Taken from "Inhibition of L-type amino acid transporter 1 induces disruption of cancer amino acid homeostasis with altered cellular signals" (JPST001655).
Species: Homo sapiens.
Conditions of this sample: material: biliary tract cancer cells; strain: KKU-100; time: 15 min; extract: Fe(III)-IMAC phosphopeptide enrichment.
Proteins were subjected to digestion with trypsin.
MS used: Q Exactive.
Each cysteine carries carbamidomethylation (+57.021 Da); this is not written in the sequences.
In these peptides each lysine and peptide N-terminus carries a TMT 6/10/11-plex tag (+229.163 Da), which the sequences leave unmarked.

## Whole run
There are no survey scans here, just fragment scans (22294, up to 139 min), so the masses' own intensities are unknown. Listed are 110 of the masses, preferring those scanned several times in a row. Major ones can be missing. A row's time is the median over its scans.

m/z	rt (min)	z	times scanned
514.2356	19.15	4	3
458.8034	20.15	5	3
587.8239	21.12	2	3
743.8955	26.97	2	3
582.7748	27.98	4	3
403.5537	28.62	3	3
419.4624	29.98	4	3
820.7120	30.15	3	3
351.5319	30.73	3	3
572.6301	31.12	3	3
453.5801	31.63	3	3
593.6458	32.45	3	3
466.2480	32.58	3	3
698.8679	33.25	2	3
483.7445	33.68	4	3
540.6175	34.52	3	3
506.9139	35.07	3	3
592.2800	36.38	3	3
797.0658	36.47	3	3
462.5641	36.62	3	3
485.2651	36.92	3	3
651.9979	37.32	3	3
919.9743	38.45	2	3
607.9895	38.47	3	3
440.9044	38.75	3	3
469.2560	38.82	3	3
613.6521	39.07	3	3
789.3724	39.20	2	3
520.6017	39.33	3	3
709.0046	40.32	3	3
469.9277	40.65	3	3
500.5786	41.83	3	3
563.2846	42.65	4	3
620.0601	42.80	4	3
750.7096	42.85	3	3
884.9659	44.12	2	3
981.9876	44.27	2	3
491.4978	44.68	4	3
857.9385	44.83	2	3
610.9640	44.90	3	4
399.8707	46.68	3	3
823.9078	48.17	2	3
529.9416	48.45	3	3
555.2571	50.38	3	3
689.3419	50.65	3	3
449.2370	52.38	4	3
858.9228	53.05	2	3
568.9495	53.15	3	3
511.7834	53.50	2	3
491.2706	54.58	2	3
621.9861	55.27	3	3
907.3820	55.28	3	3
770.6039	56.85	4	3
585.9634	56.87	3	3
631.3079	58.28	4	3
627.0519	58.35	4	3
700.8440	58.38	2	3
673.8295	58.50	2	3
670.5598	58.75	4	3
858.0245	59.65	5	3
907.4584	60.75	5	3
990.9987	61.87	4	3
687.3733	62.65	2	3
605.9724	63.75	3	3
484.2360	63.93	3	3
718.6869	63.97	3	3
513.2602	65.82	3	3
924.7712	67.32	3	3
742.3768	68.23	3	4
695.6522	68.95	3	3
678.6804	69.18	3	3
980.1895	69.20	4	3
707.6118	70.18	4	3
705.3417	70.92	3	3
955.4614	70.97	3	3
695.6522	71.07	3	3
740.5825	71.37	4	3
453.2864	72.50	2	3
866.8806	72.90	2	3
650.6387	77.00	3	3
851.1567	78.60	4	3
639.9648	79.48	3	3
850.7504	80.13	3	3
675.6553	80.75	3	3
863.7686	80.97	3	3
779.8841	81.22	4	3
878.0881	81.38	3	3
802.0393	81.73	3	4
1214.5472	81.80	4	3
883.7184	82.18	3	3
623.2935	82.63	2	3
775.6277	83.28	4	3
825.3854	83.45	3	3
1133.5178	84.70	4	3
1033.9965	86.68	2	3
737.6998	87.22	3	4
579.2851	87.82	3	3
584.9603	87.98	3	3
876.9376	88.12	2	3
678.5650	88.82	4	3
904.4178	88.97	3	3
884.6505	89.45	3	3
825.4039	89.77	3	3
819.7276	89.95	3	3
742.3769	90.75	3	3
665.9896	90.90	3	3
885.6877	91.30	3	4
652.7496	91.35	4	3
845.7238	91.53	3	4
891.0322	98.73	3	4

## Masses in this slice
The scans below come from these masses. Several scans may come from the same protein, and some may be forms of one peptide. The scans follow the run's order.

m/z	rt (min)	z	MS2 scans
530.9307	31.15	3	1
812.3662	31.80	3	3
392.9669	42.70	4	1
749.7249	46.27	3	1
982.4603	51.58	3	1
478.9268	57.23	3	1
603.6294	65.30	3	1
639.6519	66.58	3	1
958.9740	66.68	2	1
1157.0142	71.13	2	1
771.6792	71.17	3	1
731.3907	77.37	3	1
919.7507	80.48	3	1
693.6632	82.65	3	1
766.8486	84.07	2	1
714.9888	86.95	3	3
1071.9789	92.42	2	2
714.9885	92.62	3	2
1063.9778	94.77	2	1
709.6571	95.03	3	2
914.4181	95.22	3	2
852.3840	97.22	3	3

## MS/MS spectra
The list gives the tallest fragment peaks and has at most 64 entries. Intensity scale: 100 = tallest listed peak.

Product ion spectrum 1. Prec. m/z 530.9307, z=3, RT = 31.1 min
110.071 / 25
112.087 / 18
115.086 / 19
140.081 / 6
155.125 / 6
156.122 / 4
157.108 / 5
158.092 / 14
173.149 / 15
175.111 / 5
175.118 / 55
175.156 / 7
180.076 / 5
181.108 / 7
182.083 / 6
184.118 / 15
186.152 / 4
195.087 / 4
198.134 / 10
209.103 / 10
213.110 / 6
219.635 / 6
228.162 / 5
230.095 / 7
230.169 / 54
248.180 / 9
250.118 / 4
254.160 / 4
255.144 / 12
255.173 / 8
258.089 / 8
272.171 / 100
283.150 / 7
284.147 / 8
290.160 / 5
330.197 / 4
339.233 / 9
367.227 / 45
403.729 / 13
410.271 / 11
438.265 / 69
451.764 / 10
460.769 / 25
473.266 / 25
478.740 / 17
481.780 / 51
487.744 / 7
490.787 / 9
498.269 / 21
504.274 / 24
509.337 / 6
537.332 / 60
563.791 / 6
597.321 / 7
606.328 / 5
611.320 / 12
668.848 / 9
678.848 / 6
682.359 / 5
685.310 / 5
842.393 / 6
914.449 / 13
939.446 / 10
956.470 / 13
Ion assignments: {"272.171": "y2", "438.265": "b2", "537.332": "b3", "175.118": "y1", "230.169": "tag ion", "367.227": "b1", "110.071": "Imm-H", "498.269": "precursor-H3PO4^3", "112.087": "Imm-R-NH3", "478.740": "y8-H3PO4^2", "184.118": "b1^2", "158.092": "y1-NH3", "956.470": "y8-H3PO4", "255.144": "y2-NH3", "611.320": "b9-H3PO4^2", "410.271": "a2", "339.233": "a1", "258.089": "int(PC)", "230.095": "int(PC-CO)", "563.791": "y10-H3PO4^2", "509.337": "a3", "219.635": "b2^2", "157.108": "y1-H2O", "254.160": "y2-H2O"}
Top candidate: HAVPCTTRS(ph)PR, probability 90%
Source protein: Membrane-associated guanylate kinase, WW and PDZ domain-containing protein 1 (MAGI1, Q96QZ7)

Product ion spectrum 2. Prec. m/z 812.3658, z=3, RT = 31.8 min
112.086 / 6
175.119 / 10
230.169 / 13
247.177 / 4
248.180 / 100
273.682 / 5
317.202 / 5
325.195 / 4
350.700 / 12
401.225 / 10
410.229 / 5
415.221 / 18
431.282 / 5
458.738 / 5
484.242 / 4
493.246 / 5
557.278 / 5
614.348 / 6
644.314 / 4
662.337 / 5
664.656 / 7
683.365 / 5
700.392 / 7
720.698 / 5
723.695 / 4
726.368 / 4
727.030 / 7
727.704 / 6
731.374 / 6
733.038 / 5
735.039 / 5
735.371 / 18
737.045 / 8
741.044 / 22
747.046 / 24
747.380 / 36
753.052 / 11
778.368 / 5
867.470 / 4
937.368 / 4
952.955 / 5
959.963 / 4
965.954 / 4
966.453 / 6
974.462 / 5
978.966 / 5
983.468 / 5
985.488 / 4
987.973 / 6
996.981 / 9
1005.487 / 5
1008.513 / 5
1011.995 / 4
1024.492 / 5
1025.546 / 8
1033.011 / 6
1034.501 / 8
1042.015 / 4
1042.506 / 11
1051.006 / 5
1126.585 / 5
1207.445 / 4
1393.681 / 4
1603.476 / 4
Ion assignments: nothing assigned
Top candidate: unidentified

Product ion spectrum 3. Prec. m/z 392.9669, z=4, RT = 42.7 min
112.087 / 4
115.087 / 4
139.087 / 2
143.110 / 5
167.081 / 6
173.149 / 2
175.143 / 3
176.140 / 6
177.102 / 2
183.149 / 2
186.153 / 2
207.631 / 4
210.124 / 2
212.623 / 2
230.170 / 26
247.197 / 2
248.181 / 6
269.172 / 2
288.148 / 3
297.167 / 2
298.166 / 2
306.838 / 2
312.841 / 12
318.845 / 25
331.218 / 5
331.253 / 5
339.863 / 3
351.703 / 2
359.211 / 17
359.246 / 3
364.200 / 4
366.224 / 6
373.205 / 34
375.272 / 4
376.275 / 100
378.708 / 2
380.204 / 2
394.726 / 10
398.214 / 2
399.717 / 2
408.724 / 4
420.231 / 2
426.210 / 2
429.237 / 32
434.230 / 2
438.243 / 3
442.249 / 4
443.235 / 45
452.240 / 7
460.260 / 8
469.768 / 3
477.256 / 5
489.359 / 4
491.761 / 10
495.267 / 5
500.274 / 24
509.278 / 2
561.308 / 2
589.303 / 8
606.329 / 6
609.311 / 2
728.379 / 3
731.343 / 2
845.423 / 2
Ion assignments: {"376.275": "y1", "443.235": "b6-H3PO4^2", "373.205": "b4^2", "230.170": "tag ion", "359.211": "b1", "491.761": "b7-H3PO4^2", "589.303": "b3", "460.260": "b2", "331.218": "a1", "408.724": "b5^2", "112.087": "Imm-R-NH3", "364.200": "b4-H2O^2", "489.359": "y2", "442.249": "b2-H2O", "728.379": "b4-NH3", "359.246": "y1-NH3", "561.308": "a3", "399.717": "b5-H2O^2"}
Top candidate: ETERAS(ph)PIK, probability 99%
Source protein: Microtubule-associated protein 4 (MAP4, P27816)

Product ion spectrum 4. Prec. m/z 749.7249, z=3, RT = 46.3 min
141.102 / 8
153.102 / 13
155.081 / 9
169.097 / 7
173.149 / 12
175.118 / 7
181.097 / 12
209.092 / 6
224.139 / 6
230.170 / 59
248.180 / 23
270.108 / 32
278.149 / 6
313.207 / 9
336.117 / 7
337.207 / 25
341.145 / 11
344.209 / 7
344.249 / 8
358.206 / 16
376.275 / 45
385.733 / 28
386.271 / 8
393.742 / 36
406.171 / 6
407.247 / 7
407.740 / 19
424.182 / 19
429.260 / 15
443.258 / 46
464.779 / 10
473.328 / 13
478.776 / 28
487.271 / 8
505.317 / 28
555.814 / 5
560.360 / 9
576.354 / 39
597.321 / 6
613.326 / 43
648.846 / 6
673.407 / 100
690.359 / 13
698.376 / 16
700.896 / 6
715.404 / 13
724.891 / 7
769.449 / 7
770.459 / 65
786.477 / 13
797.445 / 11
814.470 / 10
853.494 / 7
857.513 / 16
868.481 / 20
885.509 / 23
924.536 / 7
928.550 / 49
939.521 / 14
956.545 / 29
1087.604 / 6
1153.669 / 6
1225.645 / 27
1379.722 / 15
Ion assignments: {"673.407": "y4", "770.459": "y5", "230.170": "tag ion", "928.550": "a7", "443.258": "b6^2", "376.275": "y1", "613.326": "b10^2", "576.354": "y3", "270.108": "int(PGD)", "956.545": "b7", "385.733": "y5^2", "478.776": "b7^2", "505.317": "y2", "1225.645": "b10", "337.207": "y4^2", "885.509": "b6", "868.481": "b6-NH3", "407.740": "b5^2", "698.376": "b4-NH3", "358.206": "b4^2", "857.513": "a6", "1379.722": "b12-H3PO4", "939.521": "b7-NH3", "786.477": "a5", "690.359": "b12-H3PO4^2", "715.404": "b4", "797.445": "b5-NH3", "341.145": "int(APGD)", "814.470": "b5", "155.081": "int(PG)", "141.102": "int(AP-CO)", "386.271": "b1", "853.494": "y6-H3PO4", "169.097": "int(AP)", "924.536": "y7-H3PO4", "597.321": "y10-H3PO4^2", "648.846": "b11^2", "555.814": "b9^2"}
Top candidate: RQSNVAAPGDAT(ph)PPAEK, probability 99%
Source protein: Serine/threonine-protein phosphatase 1 regulatory subunit 10 (PPP1R10, Q96QC0)

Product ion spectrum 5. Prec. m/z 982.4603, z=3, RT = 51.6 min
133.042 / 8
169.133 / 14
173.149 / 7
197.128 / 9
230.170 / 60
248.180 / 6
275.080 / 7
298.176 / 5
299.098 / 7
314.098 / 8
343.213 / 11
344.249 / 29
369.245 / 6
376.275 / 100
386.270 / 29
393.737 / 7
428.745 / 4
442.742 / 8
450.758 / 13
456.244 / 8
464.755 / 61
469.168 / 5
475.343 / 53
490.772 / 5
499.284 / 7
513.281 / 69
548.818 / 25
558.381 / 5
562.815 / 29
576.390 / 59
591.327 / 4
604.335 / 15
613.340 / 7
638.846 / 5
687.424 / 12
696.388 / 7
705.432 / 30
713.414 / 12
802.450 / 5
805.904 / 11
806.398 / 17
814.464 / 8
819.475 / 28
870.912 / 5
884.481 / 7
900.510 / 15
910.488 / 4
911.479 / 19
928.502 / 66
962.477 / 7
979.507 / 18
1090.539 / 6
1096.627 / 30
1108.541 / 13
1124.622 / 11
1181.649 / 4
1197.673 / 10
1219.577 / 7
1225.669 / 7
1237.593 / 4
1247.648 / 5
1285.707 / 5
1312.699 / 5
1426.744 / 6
Ion assignments: {"376.275": "y1", "513.281": "b7^2", "928.502": "b6", "464.755": "b6^2", "230.170": "tag ion", "576.390": "y3", "475.343": "y2", "705.432": "y4", "1096.627": "a8", "562.815": "b8^2", "386.270": "b1", "819.475": "y5", "911.479": "b6-NH3", "979.507": "y6", "806.398": "b13-H3PO4^2 isotope", "604.335": "b9-H2O^2", "900.510": "a6", "169.133": "int(PV-CO)", "1108.541": "y7", "713.414": "b4", "687.424": "y4-H2O", "1124.622": "b8", "805.904": "b13-H3PO4^2", "1197.673": "a9", "197.128": "int(PV)", "456.244": "b6-NH3^2", "814.464": "b5", "133.042": "Imm-C(cam)", "275.080": "int(CN)", "1219.577": "y8-H2O", "1225.669": "b9", "613.340": "b9^2", "962.477": "y6-NH3", "696.388": "b4-NH3", "1426.744": "b11", "1090.539": "y7-H2O", "298.176": "int(PVT)", "802.450": "y5-NH3", "558.381": "y3-H2O", "1312.699": "b10", "1237.593": "y8", "910.488": "b6-H2O"}
Top candidate: RPTETNPVTSNS(ph)DEECNETVK, probability 95%
Source protein: Transcriptional regulator ATRX (ATRX, P46100)

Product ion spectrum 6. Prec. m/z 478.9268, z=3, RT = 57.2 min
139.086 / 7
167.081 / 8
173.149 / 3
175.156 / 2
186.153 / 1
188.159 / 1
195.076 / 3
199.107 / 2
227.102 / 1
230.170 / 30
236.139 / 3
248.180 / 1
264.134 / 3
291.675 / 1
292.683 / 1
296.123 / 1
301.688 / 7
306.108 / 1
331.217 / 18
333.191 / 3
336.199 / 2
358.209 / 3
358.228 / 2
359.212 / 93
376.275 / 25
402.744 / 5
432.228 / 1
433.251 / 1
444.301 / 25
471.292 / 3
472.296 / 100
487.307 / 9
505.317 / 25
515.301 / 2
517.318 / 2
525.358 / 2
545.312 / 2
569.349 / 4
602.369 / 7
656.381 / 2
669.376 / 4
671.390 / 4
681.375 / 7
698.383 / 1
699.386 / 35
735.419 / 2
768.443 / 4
Ion assignments: {"472.296": "b2", "359.212": "b1", "230.170": "tag ion", "505.317": "y2", "376.275": "y1", "444.301": "a2", "331.217": "a1", "487.307": "y2-H2O", "602.369": "y3", "301.688": "y3^2", "768.443": "y5-H3PO4", "569.349": "b3", "671.390": "y4-H3PO4", "336.199": "y4-H3PO4^2", "199.107": "int(PE-CO)", "735.419": "b5-H3PO4", "292.683": "y3-H2O^2", "227.102": "int(PE)", "433.251": "y6-H3PO4^2"}
Top candidate: ELPPS(ph)PEK, probability 99%
Source protein: Microtubule-associated protein 4 (MAP4, P27816)

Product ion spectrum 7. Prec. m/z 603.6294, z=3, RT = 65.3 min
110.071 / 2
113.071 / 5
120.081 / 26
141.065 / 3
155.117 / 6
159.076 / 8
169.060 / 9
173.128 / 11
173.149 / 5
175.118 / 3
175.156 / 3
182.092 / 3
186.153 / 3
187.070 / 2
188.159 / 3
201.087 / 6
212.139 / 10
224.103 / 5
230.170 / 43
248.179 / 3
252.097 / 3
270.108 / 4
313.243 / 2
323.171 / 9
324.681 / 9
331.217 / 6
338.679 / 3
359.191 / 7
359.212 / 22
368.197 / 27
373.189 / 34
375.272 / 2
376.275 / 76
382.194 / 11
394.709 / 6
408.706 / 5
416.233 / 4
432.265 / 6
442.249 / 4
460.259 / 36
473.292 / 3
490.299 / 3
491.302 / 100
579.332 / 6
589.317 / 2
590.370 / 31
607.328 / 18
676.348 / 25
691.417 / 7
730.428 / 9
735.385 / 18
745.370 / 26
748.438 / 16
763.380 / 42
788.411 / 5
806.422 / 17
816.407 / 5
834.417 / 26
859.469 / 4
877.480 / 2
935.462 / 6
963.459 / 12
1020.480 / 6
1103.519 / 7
Ion assignments: {"491.302": "y2", "376.275": "y1", "230.170": "tag ion", "763.380": "b5-H3PO4", "460.259": "b2", "590.370": "y3", "834.417": "b6-H3PO4", "120.081": "Imm-F", "676.348": "b4-H3PO4", "359.212": "b1", "607.328": "b3", "748.438": "y5", "963.459": "b7-H3PO4", "169.060": "int(EG-H2O)", "730.428": "y5-H2O", "159.076": "int(SA)", "691.417": "y4", "432.265": "a2", "579.332": "a3", "331.217": "a1", "201.087": "int(AE)", "1020.480": "b8-H3PO4", "859.469": "y6-H2O", "442.249": "b2-H2O", "141.065": "int(SA-H2O)", "473.292": "y2-H2O", "589.317": "b3-H2O", "187.070": "int(EG)", "877.480": "y6"}
Top candidate: ETFS(ph)SAEGTVDK, probability 90% / ETFSS(ph)AEGTVDK, probability 10%
Positional isomers that this scan does not fully resolve.
Source protein: Transcriptional regulator ATRX (ATRX, P46100)

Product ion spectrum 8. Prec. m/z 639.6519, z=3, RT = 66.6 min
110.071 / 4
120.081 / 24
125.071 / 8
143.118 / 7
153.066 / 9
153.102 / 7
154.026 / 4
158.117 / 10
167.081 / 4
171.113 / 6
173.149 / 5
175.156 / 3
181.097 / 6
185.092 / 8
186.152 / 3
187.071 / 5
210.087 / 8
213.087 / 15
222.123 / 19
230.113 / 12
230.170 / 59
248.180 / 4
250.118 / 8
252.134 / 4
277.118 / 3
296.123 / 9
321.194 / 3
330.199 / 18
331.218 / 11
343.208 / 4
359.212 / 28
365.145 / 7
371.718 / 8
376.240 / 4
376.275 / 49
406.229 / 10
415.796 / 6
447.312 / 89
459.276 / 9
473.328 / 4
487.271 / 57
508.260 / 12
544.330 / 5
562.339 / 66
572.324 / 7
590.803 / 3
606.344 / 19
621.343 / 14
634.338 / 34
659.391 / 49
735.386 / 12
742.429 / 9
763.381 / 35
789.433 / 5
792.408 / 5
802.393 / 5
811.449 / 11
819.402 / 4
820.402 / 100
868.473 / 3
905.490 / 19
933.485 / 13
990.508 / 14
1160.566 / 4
Ion assignments: {"820.402": "b5", "447.312": "y2", "562.339": "y3", "230.170": "tag ion", "487.271": "b2", "376.275": "y1", "659.391": "y4", "763.381": "b4", "634.338": "b3", "359.212": "b1", "120.081": "Imm-F", "606.344": "a3", "905.490": "a6", "330.199": "y4^2", "213.087": "int(PD)", "990.508": "b7", "933.485": "b6", "735.386": "a4", "331.218": "a1", "742.429": "y5-H3PO4", "459.276": "a2", "371.718": "y5-H3PO4^2", "185.092": "int(PD-CO)", "143.118": "int(GL-CO)", "171.113": "int(GL)", "187.071": "int(EG)", "802.393": "b5-H2O", "792.408": "a5", "544.330": "y3-H2O", "1160.566": "b9-H3PO4", "277.118": "int(FE)", "321.194": "y4-H2O^2"}
Top candidate: EQFEGLGST(ph)PDAK, probability 95%
Source protein: E3 ubiquitin-protein ligase RNF169 (RNF169, Q8NCN4)

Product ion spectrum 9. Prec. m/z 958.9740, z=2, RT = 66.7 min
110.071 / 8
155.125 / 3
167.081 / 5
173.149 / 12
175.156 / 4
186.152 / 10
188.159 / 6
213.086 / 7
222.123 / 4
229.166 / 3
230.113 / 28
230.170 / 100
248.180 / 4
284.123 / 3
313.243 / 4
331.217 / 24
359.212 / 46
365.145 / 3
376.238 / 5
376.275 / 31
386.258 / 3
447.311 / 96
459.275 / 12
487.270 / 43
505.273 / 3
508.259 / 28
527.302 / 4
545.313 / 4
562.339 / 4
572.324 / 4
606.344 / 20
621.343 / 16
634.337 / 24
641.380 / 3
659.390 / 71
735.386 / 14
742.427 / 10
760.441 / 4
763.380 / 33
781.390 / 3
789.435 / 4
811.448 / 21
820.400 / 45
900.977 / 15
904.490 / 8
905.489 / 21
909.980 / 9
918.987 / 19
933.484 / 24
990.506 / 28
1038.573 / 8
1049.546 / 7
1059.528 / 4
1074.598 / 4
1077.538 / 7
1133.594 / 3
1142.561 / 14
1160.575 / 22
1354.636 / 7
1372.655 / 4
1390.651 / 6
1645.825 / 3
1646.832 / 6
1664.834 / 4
Same neutral mass as scan 8, in a different charge state and at about the same time. Shared peaks include scan 8's b4, b5, b6, b7, y1, y2, y3 and y4.
Ion assignments: {"230.170": "tag ion", "447.311": "y2", "659.390": "y4", "359.212": "b1", "820.400": "b5", "487.270": "b2", "763.380": "b4", "376.275": "y1", "990.506": "b7", "331.217": "a1", "634.337": "b3", "933.484": "b6", "1160.575": "b9-H3PO4", "905.489": "a6", "606.344": "a3", "735.386": "a4", "459.275": "a2", "742.427": "y5-H3PO4", "909.980": "precursor-H3PO4^2", "1077.538": "b8", "213.086": "int(PD)", "1049.546": "a8", "545.313": "y3-NH3", "562.339": "y3", "1372.655": "b11-H3PO4", "1059.528": "b8-H2O", "641.380": "y4-H2O", "284.123": "int(PDA)"}
Top candidate: EQFEGLGST(ph)PDAK, probability 85% / EQFEGLGS(ph)TPDAK, probability 15%
Positional isomers that this scan does not fully resolve.
Source protein: E3 ubiquitin-protein ligase RNF169 (RNF169, Q8NCN4)

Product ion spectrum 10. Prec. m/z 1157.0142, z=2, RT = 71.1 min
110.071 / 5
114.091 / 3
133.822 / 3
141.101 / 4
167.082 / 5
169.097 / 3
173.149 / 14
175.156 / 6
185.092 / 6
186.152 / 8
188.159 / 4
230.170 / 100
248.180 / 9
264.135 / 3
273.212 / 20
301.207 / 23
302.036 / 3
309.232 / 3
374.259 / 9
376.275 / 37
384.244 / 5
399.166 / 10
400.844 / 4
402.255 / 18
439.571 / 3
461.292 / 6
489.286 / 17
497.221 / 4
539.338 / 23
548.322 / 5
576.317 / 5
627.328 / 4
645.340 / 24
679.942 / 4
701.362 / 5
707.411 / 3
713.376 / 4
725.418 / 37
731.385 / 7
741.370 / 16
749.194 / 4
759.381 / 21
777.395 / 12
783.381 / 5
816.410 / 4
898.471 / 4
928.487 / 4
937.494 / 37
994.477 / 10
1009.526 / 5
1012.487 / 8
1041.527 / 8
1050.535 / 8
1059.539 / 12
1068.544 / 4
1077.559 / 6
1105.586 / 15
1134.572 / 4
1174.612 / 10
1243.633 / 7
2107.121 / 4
Ion assignments: {"230.170": "tag ion", "937.494": "y5", "725.418": "y3", "376.275": "y1", "645.340": "b5-H2O", "301.207": "b1", "539.338": "y2", "759.381": "b6-H2O", "273.212": "a1", "402.255": "b2", "489.286": "b3", "1105.586": "y7", "777.395": "b6", "1174.612": "y8-H3PO4", "399.166": "int(PDW)", "374.259": "a2", "461.292": "a3", "384.244": "b2-H2O", "576.317": "b4", "548.322": "a4", "141.101": "int(PA-CO)", "169.097": "int(PA)", "707.411": "y3-H2O"}
Top candidate: ATSSSNPS(ph)S(ph)PAPDWYK, probability 80% / ATSSS(ph)NPSS(ph)PAPDWYK, probability 15%
Positional isomers that this scan does not fully resolve.
Source protein: Transcriptional regulator ATRX (ATRX, P46100)

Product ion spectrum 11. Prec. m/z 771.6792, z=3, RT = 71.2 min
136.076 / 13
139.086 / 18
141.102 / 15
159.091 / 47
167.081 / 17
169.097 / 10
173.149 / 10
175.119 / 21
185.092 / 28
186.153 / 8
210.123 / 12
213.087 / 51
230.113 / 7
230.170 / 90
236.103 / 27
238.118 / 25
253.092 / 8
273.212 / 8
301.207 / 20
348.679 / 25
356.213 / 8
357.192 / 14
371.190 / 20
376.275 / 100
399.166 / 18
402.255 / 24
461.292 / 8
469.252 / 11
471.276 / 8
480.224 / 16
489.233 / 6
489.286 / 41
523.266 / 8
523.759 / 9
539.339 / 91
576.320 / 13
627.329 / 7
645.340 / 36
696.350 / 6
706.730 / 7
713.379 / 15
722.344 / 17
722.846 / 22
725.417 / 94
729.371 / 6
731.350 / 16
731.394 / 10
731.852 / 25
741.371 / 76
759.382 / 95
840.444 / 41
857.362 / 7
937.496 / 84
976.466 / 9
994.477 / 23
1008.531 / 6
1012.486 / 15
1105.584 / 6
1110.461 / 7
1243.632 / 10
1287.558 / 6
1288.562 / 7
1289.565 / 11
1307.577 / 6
Ion assignments: {"376.275": "y1", "759.382": "b6-H3PO4", "725.417": "y3", "539.339": "y2", "230.170": "tag ion", "937.496": "y5", "213.087": "int(PD)", "159.091": "Imm-W", "489.286": "b3", "840.444": "y4", "645.340": "b5-H3PO4", "185.092": "int(PS)", "402.255": "b2", "301.207": "b1", "399.166": "int(PDW)", "167.081": "int(PS-H2O)", "141.102": "int(PA-CO)", "136.076": "Imm-Y", "576.320": "b4", "469.252": "y5^2", "169.097": "int(PA)", "471.276": "b3-H2O", "273.212": "a1", "461.292": "a3", "857.362": "b6", "1110.461": "b9-H3PO4", "1105.584": "y7", "1008.531": "y6"}
Top candidate: ATSSS(ph)NPSS(ph)PAPDWYK, probability 70% / ATSSS(ph)NPS(ph)SPAPDWYK, probability 25%
Positional isomers that this scan does not fully resolve.
Source protein: Transcriptional regulator ATRX (ATRX, P46100)

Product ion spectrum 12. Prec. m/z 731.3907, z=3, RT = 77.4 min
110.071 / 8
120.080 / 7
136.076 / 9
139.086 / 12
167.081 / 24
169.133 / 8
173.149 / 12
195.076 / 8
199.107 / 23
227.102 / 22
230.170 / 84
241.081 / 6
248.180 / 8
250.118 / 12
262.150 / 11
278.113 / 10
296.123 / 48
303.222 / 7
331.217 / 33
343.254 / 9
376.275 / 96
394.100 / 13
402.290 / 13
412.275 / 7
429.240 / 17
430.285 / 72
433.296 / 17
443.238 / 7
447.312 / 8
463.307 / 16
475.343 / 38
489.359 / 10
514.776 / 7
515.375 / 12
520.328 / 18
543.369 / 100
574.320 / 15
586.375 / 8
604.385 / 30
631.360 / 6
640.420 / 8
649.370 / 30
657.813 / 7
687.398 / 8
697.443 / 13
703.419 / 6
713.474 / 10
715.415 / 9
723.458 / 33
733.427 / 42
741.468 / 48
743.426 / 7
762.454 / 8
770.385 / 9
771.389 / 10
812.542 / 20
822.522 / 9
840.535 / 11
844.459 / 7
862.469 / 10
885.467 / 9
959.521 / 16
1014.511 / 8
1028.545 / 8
Ion assignments: {"543.369": "b3", "376.275": "y1", "230.170": "tag ion", "430.285": "b2", "741.468": "b5", "733.427": "y4", "475.343": "y2", "331.217": "b1", "723.458": "b5-H2O", "604.385": "y3", "199.107": "int(PT)", "227.102": "int(PE)", "812.542": "a6", "959.521": "y6", "402.290": "a2", "394.100": "int(PES(ph))", "515.375": "a3", "840.535": "b6", "713.474": "a5", "862.469": "y5", "822.522": "b6-H2O", "715.415": "y4-H2O", "640.420": "b4", "586.375": "y3-H2O", "1028.545": "y7-H3PO4", "303.222": "a1", "514.776": "y7-H3PO4^2", "412.275": "b2-H2O", "844.459": "y5-H2O"}
Top candidate: TVLPTVPES(ph)PEEEVK, probability 99%
Source protein: Zinc finger CCCH domain-containing protein 11A (ZC3H11A, O75152)

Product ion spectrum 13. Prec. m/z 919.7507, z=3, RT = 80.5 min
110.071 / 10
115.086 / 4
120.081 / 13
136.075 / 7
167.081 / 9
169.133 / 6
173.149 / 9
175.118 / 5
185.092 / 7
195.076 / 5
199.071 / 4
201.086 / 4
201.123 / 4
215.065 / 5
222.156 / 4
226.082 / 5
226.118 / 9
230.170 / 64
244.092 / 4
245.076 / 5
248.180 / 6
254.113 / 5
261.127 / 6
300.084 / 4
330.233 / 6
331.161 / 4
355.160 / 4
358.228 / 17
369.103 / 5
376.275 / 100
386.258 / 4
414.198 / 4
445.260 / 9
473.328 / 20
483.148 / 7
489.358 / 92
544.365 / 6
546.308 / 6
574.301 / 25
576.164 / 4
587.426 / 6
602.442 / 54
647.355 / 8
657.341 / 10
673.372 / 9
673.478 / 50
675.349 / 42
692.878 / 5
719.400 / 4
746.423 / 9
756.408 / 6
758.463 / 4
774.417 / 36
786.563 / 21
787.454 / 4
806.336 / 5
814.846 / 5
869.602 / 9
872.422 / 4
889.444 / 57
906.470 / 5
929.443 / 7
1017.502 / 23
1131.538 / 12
Ion assignments: {"376.275": "y1", "489.358": "y2", "230.170": "tag ion", "889.444": "b6", "602.442": "y3", "673.478": "y4", "675.349": "b4", "774.417": "b5", "574.301": "b3", "1017.502": "b7", "786.563": "y5", "358.228": "b1", "1131.538": "b8", "657.341": "b4-H2O", "869.602": "y6-CH4SO", "746.423": "a5", "445.260": "b2", "647.355": "a4", "756.408": "b5-H2O", "261.127": "int(M(ox)L)", "546.308": "a3", "330.233": "a1", "245.076": "int(DE)", "244.092": "int(DQ)", "201.123": "int(TV)", "872.422": "b6-NH3"}
Top candidate: QSETVDQNS(ph)DS(ph)DEM(ox)LAILK, probability 99%
Source protein: Transcriptional regulator ATRX (ATRX, P46100)

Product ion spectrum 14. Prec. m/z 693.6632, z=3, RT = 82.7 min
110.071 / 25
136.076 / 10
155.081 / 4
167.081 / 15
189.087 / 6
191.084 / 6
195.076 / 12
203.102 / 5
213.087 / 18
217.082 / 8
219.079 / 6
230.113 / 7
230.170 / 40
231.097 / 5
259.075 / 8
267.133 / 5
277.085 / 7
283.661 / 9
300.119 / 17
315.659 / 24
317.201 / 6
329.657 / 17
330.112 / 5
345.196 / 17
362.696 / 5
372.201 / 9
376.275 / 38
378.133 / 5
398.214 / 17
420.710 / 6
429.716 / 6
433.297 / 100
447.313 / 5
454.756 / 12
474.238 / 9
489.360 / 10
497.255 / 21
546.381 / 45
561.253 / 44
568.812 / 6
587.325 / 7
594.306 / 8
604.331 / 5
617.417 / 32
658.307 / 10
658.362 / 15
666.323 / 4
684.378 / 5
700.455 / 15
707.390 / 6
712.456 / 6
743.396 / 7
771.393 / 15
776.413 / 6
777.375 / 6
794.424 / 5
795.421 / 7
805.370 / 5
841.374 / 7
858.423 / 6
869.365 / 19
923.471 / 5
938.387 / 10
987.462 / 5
Ion assignments: {"433.297": "y2", "546.381": "y3", "561.253": "b3-H3PO4", "230.170": "tag ion", "376.275": "y1", "617.417": "y4", "869.365": "b5", "213.087": "int(ET-H2O)", "345.196": "b1", "700.455": "y5-CH4SO", "771.393": "b5-H3PO4", "658.307": "b4-H3PO4", "938.387": "b6-H2O", "259.075": "int(EM(ox)-H2O)", "217.082": "int(SE)", "277.085": "int(EM(ox))", "841.374": "a5", "191.084": "int(M(ox)A-CO)", "189.087": "int(SE-CO)", "317.201": "a1", "219.079": "int(M(ox)A)", "858.423": "b6-H3PO4", "805.370": "b5-CH4SO", "987.462": "b7-H3PO4", "231.097": "int(ET)", "378.133": "int(TEM(ox))", "203.102": "int(ET-CO)"}
Top candidate: DM(ox)S(ph)PLSETEM(ox)ALGK, probability 99%
Source protein: Microtubule-associated protein 4 (MAP4, P27816)

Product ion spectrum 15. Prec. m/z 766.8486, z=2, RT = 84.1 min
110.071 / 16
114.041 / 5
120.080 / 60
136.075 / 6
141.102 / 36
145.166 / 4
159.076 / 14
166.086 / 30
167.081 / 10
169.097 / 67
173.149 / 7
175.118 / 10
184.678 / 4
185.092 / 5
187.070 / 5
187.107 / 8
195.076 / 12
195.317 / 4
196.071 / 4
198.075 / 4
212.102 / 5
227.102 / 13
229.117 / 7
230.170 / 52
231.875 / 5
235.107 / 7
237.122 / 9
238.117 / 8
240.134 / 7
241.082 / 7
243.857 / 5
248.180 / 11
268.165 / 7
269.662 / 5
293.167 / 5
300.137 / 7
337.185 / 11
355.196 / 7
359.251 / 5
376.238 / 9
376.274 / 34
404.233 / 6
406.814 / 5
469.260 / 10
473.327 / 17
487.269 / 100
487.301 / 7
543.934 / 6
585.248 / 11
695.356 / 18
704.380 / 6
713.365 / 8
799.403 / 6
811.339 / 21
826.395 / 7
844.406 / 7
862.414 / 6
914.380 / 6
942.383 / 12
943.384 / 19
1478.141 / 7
Ion assignments: {"487.269": "b3-H3PO4", "120.080": "Imm-F", "230.170": "tag ion", "166.086": "y1", "811.339": "b5", "942.383": "b6", "585.248": "b3", "237.122": "y2", "376.238": "a2", "713.365": "b5-H3PO4", "268.165": "int(PAV)", "300.137": "int(MPA)", "844.406": "b6-H3PO4", "355.196": "int(PAVS)", "404.233": "b2"}
Top candidate: SST(ph)PEMPAVSAF, probability 98%
Source protein: HMG box transcription factor BBX (BBX, Q8WY36)

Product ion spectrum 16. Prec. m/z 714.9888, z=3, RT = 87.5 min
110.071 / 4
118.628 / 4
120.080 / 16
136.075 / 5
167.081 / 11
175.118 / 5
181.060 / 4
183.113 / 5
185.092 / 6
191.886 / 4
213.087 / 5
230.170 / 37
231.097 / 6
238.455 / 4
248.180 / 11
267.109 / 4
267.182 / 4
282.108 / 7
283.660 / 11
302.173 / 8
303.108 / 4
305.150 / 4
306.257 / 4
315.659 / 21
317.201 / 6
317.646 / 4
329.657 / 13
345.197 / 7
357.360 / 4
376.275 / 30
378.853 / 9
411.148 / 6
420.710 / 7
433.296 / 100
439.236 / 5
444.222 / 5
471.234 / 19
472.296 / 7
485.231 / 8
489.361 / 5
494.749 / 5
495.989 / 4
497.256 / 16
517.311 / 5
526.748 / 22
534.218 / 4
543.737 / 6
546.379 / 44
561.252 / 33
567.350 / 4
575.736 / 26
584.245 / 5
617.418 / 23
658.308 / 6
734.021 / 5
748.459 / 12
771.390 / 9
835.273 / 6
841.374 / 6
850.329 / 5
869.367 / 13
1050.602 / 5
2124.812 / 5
Compared with scan 14, the neutral mass is about 63.98 Da heavier. Recurring here: that scan's b1, b5, y1, y2, y3 and y4.
Ion assignments: {"433.296": "y2", "546.379": "y3", "230.170": "tag ion", "561.252": "b3-H3PO4", "376.275": "y1", "617.418": "y4", "869.367": "b5", "748.459": "y5", "771.390": "b5-H3PO4", "345.197": "b1", "658.308": "b4-H3PO4", "231.097": "int(ET)", "841.374": "a5", "317.201": "a1", "213.087": "int(ET-H2O)"}
Top candidate: DM(ox)S(ph)PLS(ph)ETEMALGK, probability 80% / DM(ox)S(ph)PLSET(ph)EMALGK, probability 20%
Positional isomers that this scan does not fully resolve.
Source protein: Microtubule-associated protein 4 (MAP4, P27816)

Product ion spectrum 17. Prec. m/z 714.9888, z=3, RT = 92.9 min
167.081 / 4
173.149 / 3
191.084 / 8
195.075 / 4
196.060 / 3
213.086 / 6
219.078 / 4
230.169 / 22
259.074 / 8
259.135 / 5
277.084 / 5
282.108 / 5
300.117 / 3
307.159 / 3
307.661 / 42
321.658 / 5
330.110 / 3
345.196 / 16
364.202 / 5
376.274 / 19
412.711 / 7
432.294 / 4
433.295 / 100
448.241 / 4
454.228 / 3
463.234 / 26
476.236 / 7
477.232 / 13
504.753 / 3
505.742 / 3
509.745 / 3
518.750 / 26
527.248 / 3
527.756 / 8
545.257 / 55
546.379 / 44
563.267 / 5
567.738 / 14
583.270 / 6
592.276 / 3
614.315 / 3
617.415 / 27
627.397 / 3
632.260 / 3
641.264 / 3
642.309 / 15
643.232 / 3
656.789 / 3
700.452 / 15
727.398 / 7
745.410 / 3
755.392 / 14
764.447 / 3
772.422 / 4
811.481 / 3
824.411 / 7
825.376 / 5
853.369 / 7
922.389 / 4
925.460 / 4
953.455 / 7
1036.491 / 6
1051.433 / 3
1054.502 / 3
Relative to scan 14, this peptide measures about 63.98 Da heavier. Shared peaks include scan 14's b1, y1, y2, y3 and y4.
Ion assignments: {"433.295": "y2", "545.257": "b3-H3PO4", "546.379": "y3", "617.415": "y4", "230.169": "tag ion", "376.274": "y1", "345.196": "b1", "642.309": "b4-H3PO4", "700.452": "y5-CH4SO", "755.392": "b5-H3PO4", "259.074": "int(EM(ox)-H2O)", "191.084": "int(M(ox)A-CO)", "476.236": "b2", "853.369": "b5", "277.084": "int(EM(ox))", "825.376": "a5", "922.389": "b6-H3PO4", "219.078": "int(M(ox)A)", "448.241": "a2", "1051.433": "b7-H3PO4", "643.232": "b3", "764.447": "y5"}
Top candidate: DMS(ph)PLS(ph)ETEM(ox)ALGK, probability 80% / DMS(ph)PLSET(ph)EM(ox)ALGK, probability 20%
Positional isomers that this scan does not fully resolve.
Source protein: Microtubule-associated protein 4 (MAP4, P27816)

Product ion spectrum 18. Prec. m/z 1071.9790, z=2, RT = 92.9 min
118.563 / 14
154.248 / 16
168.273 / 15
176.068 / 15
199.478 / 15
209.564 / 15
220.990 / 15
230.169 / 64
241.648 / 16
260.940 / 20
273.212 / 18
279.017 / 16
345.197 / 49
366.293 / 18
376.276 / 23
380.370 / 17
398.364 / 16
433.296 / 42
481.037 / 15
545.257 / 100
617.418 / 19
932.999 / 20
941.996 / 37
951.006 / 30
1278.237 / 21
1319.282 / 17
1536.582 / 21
Against scan 14, this peptide measures about 63.98 Da heavier. The peaks in common include that scan's b1, y1, y2 and y4.
Ion assignments: {"545.257": "b3-H3PO4", "230.169": "tag ion", "345.197": "b1", "433.296": "y2", "376.276": "y1", "617.418": "y4"}
Top candidate: DMS(ph)PLS(ph)ETEM(ox)ALGK, probability 85% / none of these, probability 15%
Source protein: Microtubule-associated protein 4 (MAP4, P27816)

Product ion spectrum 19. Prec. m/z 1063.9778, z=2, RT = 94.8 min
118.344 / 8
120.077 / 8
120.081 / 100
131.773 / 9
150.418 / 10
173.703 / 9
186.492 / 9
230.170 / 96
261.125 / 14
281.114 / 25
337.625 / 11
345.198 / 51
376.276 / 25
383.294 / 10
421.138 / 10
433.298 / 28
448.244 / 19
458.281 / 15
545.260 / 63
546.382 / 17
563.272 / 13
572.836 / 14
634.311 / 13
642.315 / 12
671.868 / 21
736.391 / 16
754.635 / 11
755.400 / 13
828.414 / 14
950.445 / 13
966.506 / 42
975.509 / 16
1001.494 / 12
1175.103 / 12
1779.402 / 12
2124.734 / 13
Ion assignments: {"230.170": "tag ion", "545.260": "b3-H3PO4", "345.198": "b1", "433.298": "y2", "376.276": "y1", "448.244": "a2", "546.382": "y3", "755.400": "b5-H3PO4", "642.315": "b4-H3PO4"}
Top candidate: DMS(ph)PLS(ph)ETEMALGK, probability 45% / DMS(ph)PLSET(ph)EMALGK, probability 45% / DMSPLS(ph)ET(ph)EMALGK, probability 5%
Positional isomers that this scan does not fully resolve.
Source protein: Microtubule-associated protein 4 (MAP4, P27816)

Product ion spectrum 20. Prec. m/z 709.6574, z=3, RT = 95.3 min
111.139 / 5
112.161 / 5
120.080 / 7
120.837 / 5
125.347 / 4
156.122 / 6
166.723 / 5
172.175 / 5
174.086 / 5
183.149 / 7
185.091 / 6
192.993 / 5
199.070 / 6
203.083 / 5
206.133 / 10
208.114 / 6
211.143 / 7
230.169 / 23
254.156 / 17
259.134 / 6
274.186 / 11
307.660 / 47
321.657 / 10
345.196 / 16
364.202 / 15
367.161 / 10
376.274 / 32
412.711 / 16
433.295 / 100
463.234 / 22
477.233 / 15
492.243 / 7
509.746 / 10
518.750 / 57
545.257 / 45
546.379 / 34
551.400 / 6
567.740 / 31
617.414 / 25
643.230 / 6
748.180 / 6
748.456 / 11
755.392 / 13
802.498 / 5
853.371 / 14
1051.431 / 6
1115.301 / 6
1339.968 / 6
Relative to scan 18, this peptide measures about 15.99 Da lighter. Shared peaks include that scan's b1, y1, y2 and y4.
Ion assignments: {"433.295": "y2", "545.257": "b3-H3PO4", "546.379": "y3", "376.274": "y1", "617.414": "y4", "230.169": "tag ion", "345.196": "b1", "853.371": "b5", "755.392": "b5-H3PO4", "748.456": "y5", "183.149": "int(PL-CO)", "211.143": "int(PL)", "1051.431": "b7-H3PO4", "643.230": "b3", "203.083": "int(MA)"}
Top candidate: DMS(ph)PLS(ph)ETEMALGK, probability 65% / DMS(ph)PLSET(ph)EMALGK, probability 35%
Positional isomers that this scan does not fully resolve.
Source protein: Microtubule-associated protein 4 (MAP4, P27816)

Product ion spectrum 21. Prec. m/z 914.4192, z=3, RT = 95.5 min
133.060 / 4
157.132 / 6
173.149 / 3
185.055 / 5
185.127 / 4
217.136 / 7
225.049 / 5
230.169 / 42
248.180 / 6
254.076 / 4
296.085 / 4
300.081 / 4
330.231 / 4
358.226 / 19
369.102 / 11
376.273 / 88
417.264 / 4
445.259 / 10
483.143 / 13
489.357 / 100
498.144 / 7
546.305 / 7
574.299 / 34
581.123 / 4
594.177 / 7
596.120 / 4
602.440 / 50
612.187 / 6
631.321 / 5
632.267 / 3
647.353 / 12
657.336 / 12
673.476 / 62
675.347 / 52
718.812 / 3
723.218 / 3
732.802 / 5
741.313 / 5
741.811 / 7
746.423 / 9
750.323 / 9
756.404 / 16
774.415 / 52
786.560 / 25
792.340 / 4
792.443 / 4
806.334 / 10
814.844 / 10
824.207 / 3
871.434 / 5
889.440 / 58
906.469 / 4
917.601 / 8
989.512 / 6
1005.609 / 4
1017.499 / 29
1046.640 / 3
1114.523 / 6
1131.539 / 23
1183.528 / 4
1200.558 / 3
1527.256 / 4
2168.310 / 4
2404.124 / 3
Relative to scan 13, this peptide measures about 15.99 Da lighter. Shared peaks include that scan's b6, b7, b8, y1, y2, y3, y4 and y5.
Ion assignments: {"489.357": "y2", "376.273": "y1", "673.476": "y4", "889.440": "b6", "774.415": "b5", "675.347": "b4", "602.440": "y3", "230.169": "tag ion", "574.299": "b3", "1017.499": "b7", "786.560": "y5", "1131.539": "b8", "358.226": "b1", "756.404": "b5-H2O", "657.336": "b4-H2O", "647.353": "a4", "445.259": "b2", "746.423": "a5", "917.601": "y6", "546.305": "a3", "157.132": "int(LA-CO)", "1114.523": "b8-NH3", "871.434": "b6-H2O", "417.264": "a2", "185.127": "int(LA)", "330.231": "a1", "1200.558": "b9-H3PO4", "1046.640": "y7"}
Top candidate: QSETVDQNS(ph)DS(ph)DEMLAILK, probability 99%
Source protein: Transcriptional regulator ATRX (ATRX, P46100)

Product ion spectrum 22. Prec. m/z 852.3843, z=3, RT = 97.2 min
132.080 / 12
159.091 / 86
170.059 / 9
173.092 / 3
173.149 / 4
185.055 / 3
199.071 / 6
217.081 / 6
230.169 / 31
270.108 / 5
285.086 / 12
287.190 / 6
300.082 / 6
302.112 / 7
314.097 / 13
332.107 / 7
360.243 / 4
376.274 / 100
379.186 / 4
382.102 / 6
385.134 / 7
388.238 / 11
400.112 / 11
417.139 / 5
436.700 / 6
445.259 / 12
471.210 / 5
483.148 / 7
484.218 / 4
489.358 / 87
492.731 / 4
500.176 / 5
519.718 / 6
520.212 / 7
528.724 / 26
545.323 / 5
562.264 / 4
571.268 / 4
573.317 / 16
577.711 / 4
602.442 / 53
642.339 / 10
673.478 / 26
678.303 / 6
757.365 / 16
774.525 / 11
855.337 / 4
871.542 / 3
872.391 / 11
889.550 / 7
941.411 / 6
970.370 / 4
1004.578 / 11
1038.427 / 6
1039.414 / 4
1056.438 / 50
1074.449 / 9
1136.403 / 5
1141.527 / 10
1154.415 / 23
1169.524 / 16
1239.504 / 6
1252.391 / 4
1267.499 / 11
Ion assignments: {"376.274": "y1", "489.358": "y2", "159.091": "Imm-W", "602.442": "y3", "230.169": "tag ion", "673.478": "y4", "1154.415": "b9-H3PO4", "757.365": "b6-H3PO4", "573.317": "b4", "314.097": "int(DDT-H2O)", "445.259": "b3", "388.238": "b2", "774.525": "y5", "872.391": "b7-H3PO4", "1267.499": "b10-H3PO4", "1004.578": "y7", "642.339": "b5-H3PO4", "302.112": "int(WD)", "332.107": "int(DDT)", "889.550": "y6", "217.081": "int(DT)", "199.071": "int(DT-H2O)", "287.190": "b1", "545.323": "a4", "417.139": "int(WDD)", "855.337": "b6", "1252.391": "b9", "360.243": "a2", "970.370": "b7", "173.092": "int(TA)", "871.542": "y6-H2O"}
Top candidate: GTGQS(ph)DDS(ph)DIWDDTALIK, probability 99%
Source protein: Survival motor neuron protein (SMN1, Q16637)

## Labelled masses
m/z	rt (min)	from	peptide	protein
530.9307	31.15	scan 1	HAVPCTTRS(ph)PR	MAGI1
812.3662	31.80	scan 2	not assigned	-
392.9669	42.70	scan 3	ETERAS(ph)PIK	MAP4
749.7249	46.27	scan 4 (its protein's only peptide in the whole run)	RQSNVAAPGDAT(ph)PPAEK	PPP1R10 (rests on one peptide)
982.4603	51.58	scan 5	RPTETNPVTSNS(ph)DEECNETVK	ATRX
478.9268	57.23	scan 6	ELPPS(ph)PEK	MAP4
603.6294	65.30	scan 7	ETFS(ph)SAEGTVDK (site uncertain)	ATRX
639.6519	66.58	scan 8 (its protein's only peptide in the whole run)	EQFEGLGST(ph)PDAK	RNF169 (rests on one peptide)
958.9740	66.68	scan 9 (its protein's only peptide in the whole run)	EQFEGLGST(ph)PDAK (site uncertain)	RNF169 (rests on one peptide)
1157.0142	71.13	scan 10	ATSSSNPS(ph)S(ph)PAPDWYK (site uncertain)	ATRX
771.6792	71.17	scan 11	ATSSS(ph)NPSS(ph)PAPDWYK (site uncertain)	ATRX
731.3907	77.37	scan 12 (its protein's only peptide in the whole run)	TVLPTVPES(ph)PEEEVK	ZC3H11A (rests on one peptide)
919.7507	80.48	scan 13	QSETVDQNS(ph)DS(ph)DEM(ox)LAILK	ATRX
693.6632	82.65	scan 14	DM(ox)S(ph)PLSETEM(ox)ALGK	MAP4
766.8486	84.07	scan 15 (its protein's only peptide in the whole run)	SST(ph)PEMPAVSAF	BBX (rests on one peptide)
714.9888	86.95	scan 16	DM(ox)S(ph)PLS(ph)ETEMALGK (site uncertain)	MAP4
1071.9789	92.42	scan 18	DMS(ph)PLS(ph)ETEM(ox)ALGK	MAP4
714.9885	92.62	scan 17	DMS(ph)PLS(ph)ETEM(ox)ALGK (site uncertain)	MAP4
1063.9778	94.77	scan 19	DMS(ph)PLS(ph)ETEMALGK (site uncertain)	MAP4
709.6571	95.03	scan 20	DMS(ph)PLS(ph)ETEMALGK (site uncertain)	MAP4
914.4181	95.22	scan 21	QSETVDQNS(ph)DS(ph)DEMLAILK	ATRX
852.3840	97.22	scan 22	GTGQS(ph)DDS(ph)DIWDDTALIK	SMN1

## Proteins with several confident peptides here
- Scans 3, 6, 14, 16, 17, 18, 19 and 20: 3 peptides of Microtubule-associated protein 4 (MAP4, P27816). These scans cover residues 353-361, 505-518 and 692-699 of its 1152 residues.
- Scans 5, 7, 10, 11, 13 and 21: 4 peptides of Transcriptional regulator ATRX (ATRX, P46100). These scans cover residues 666-686, 721-739, 886-897 and 1988-2003 of its 2492 residues.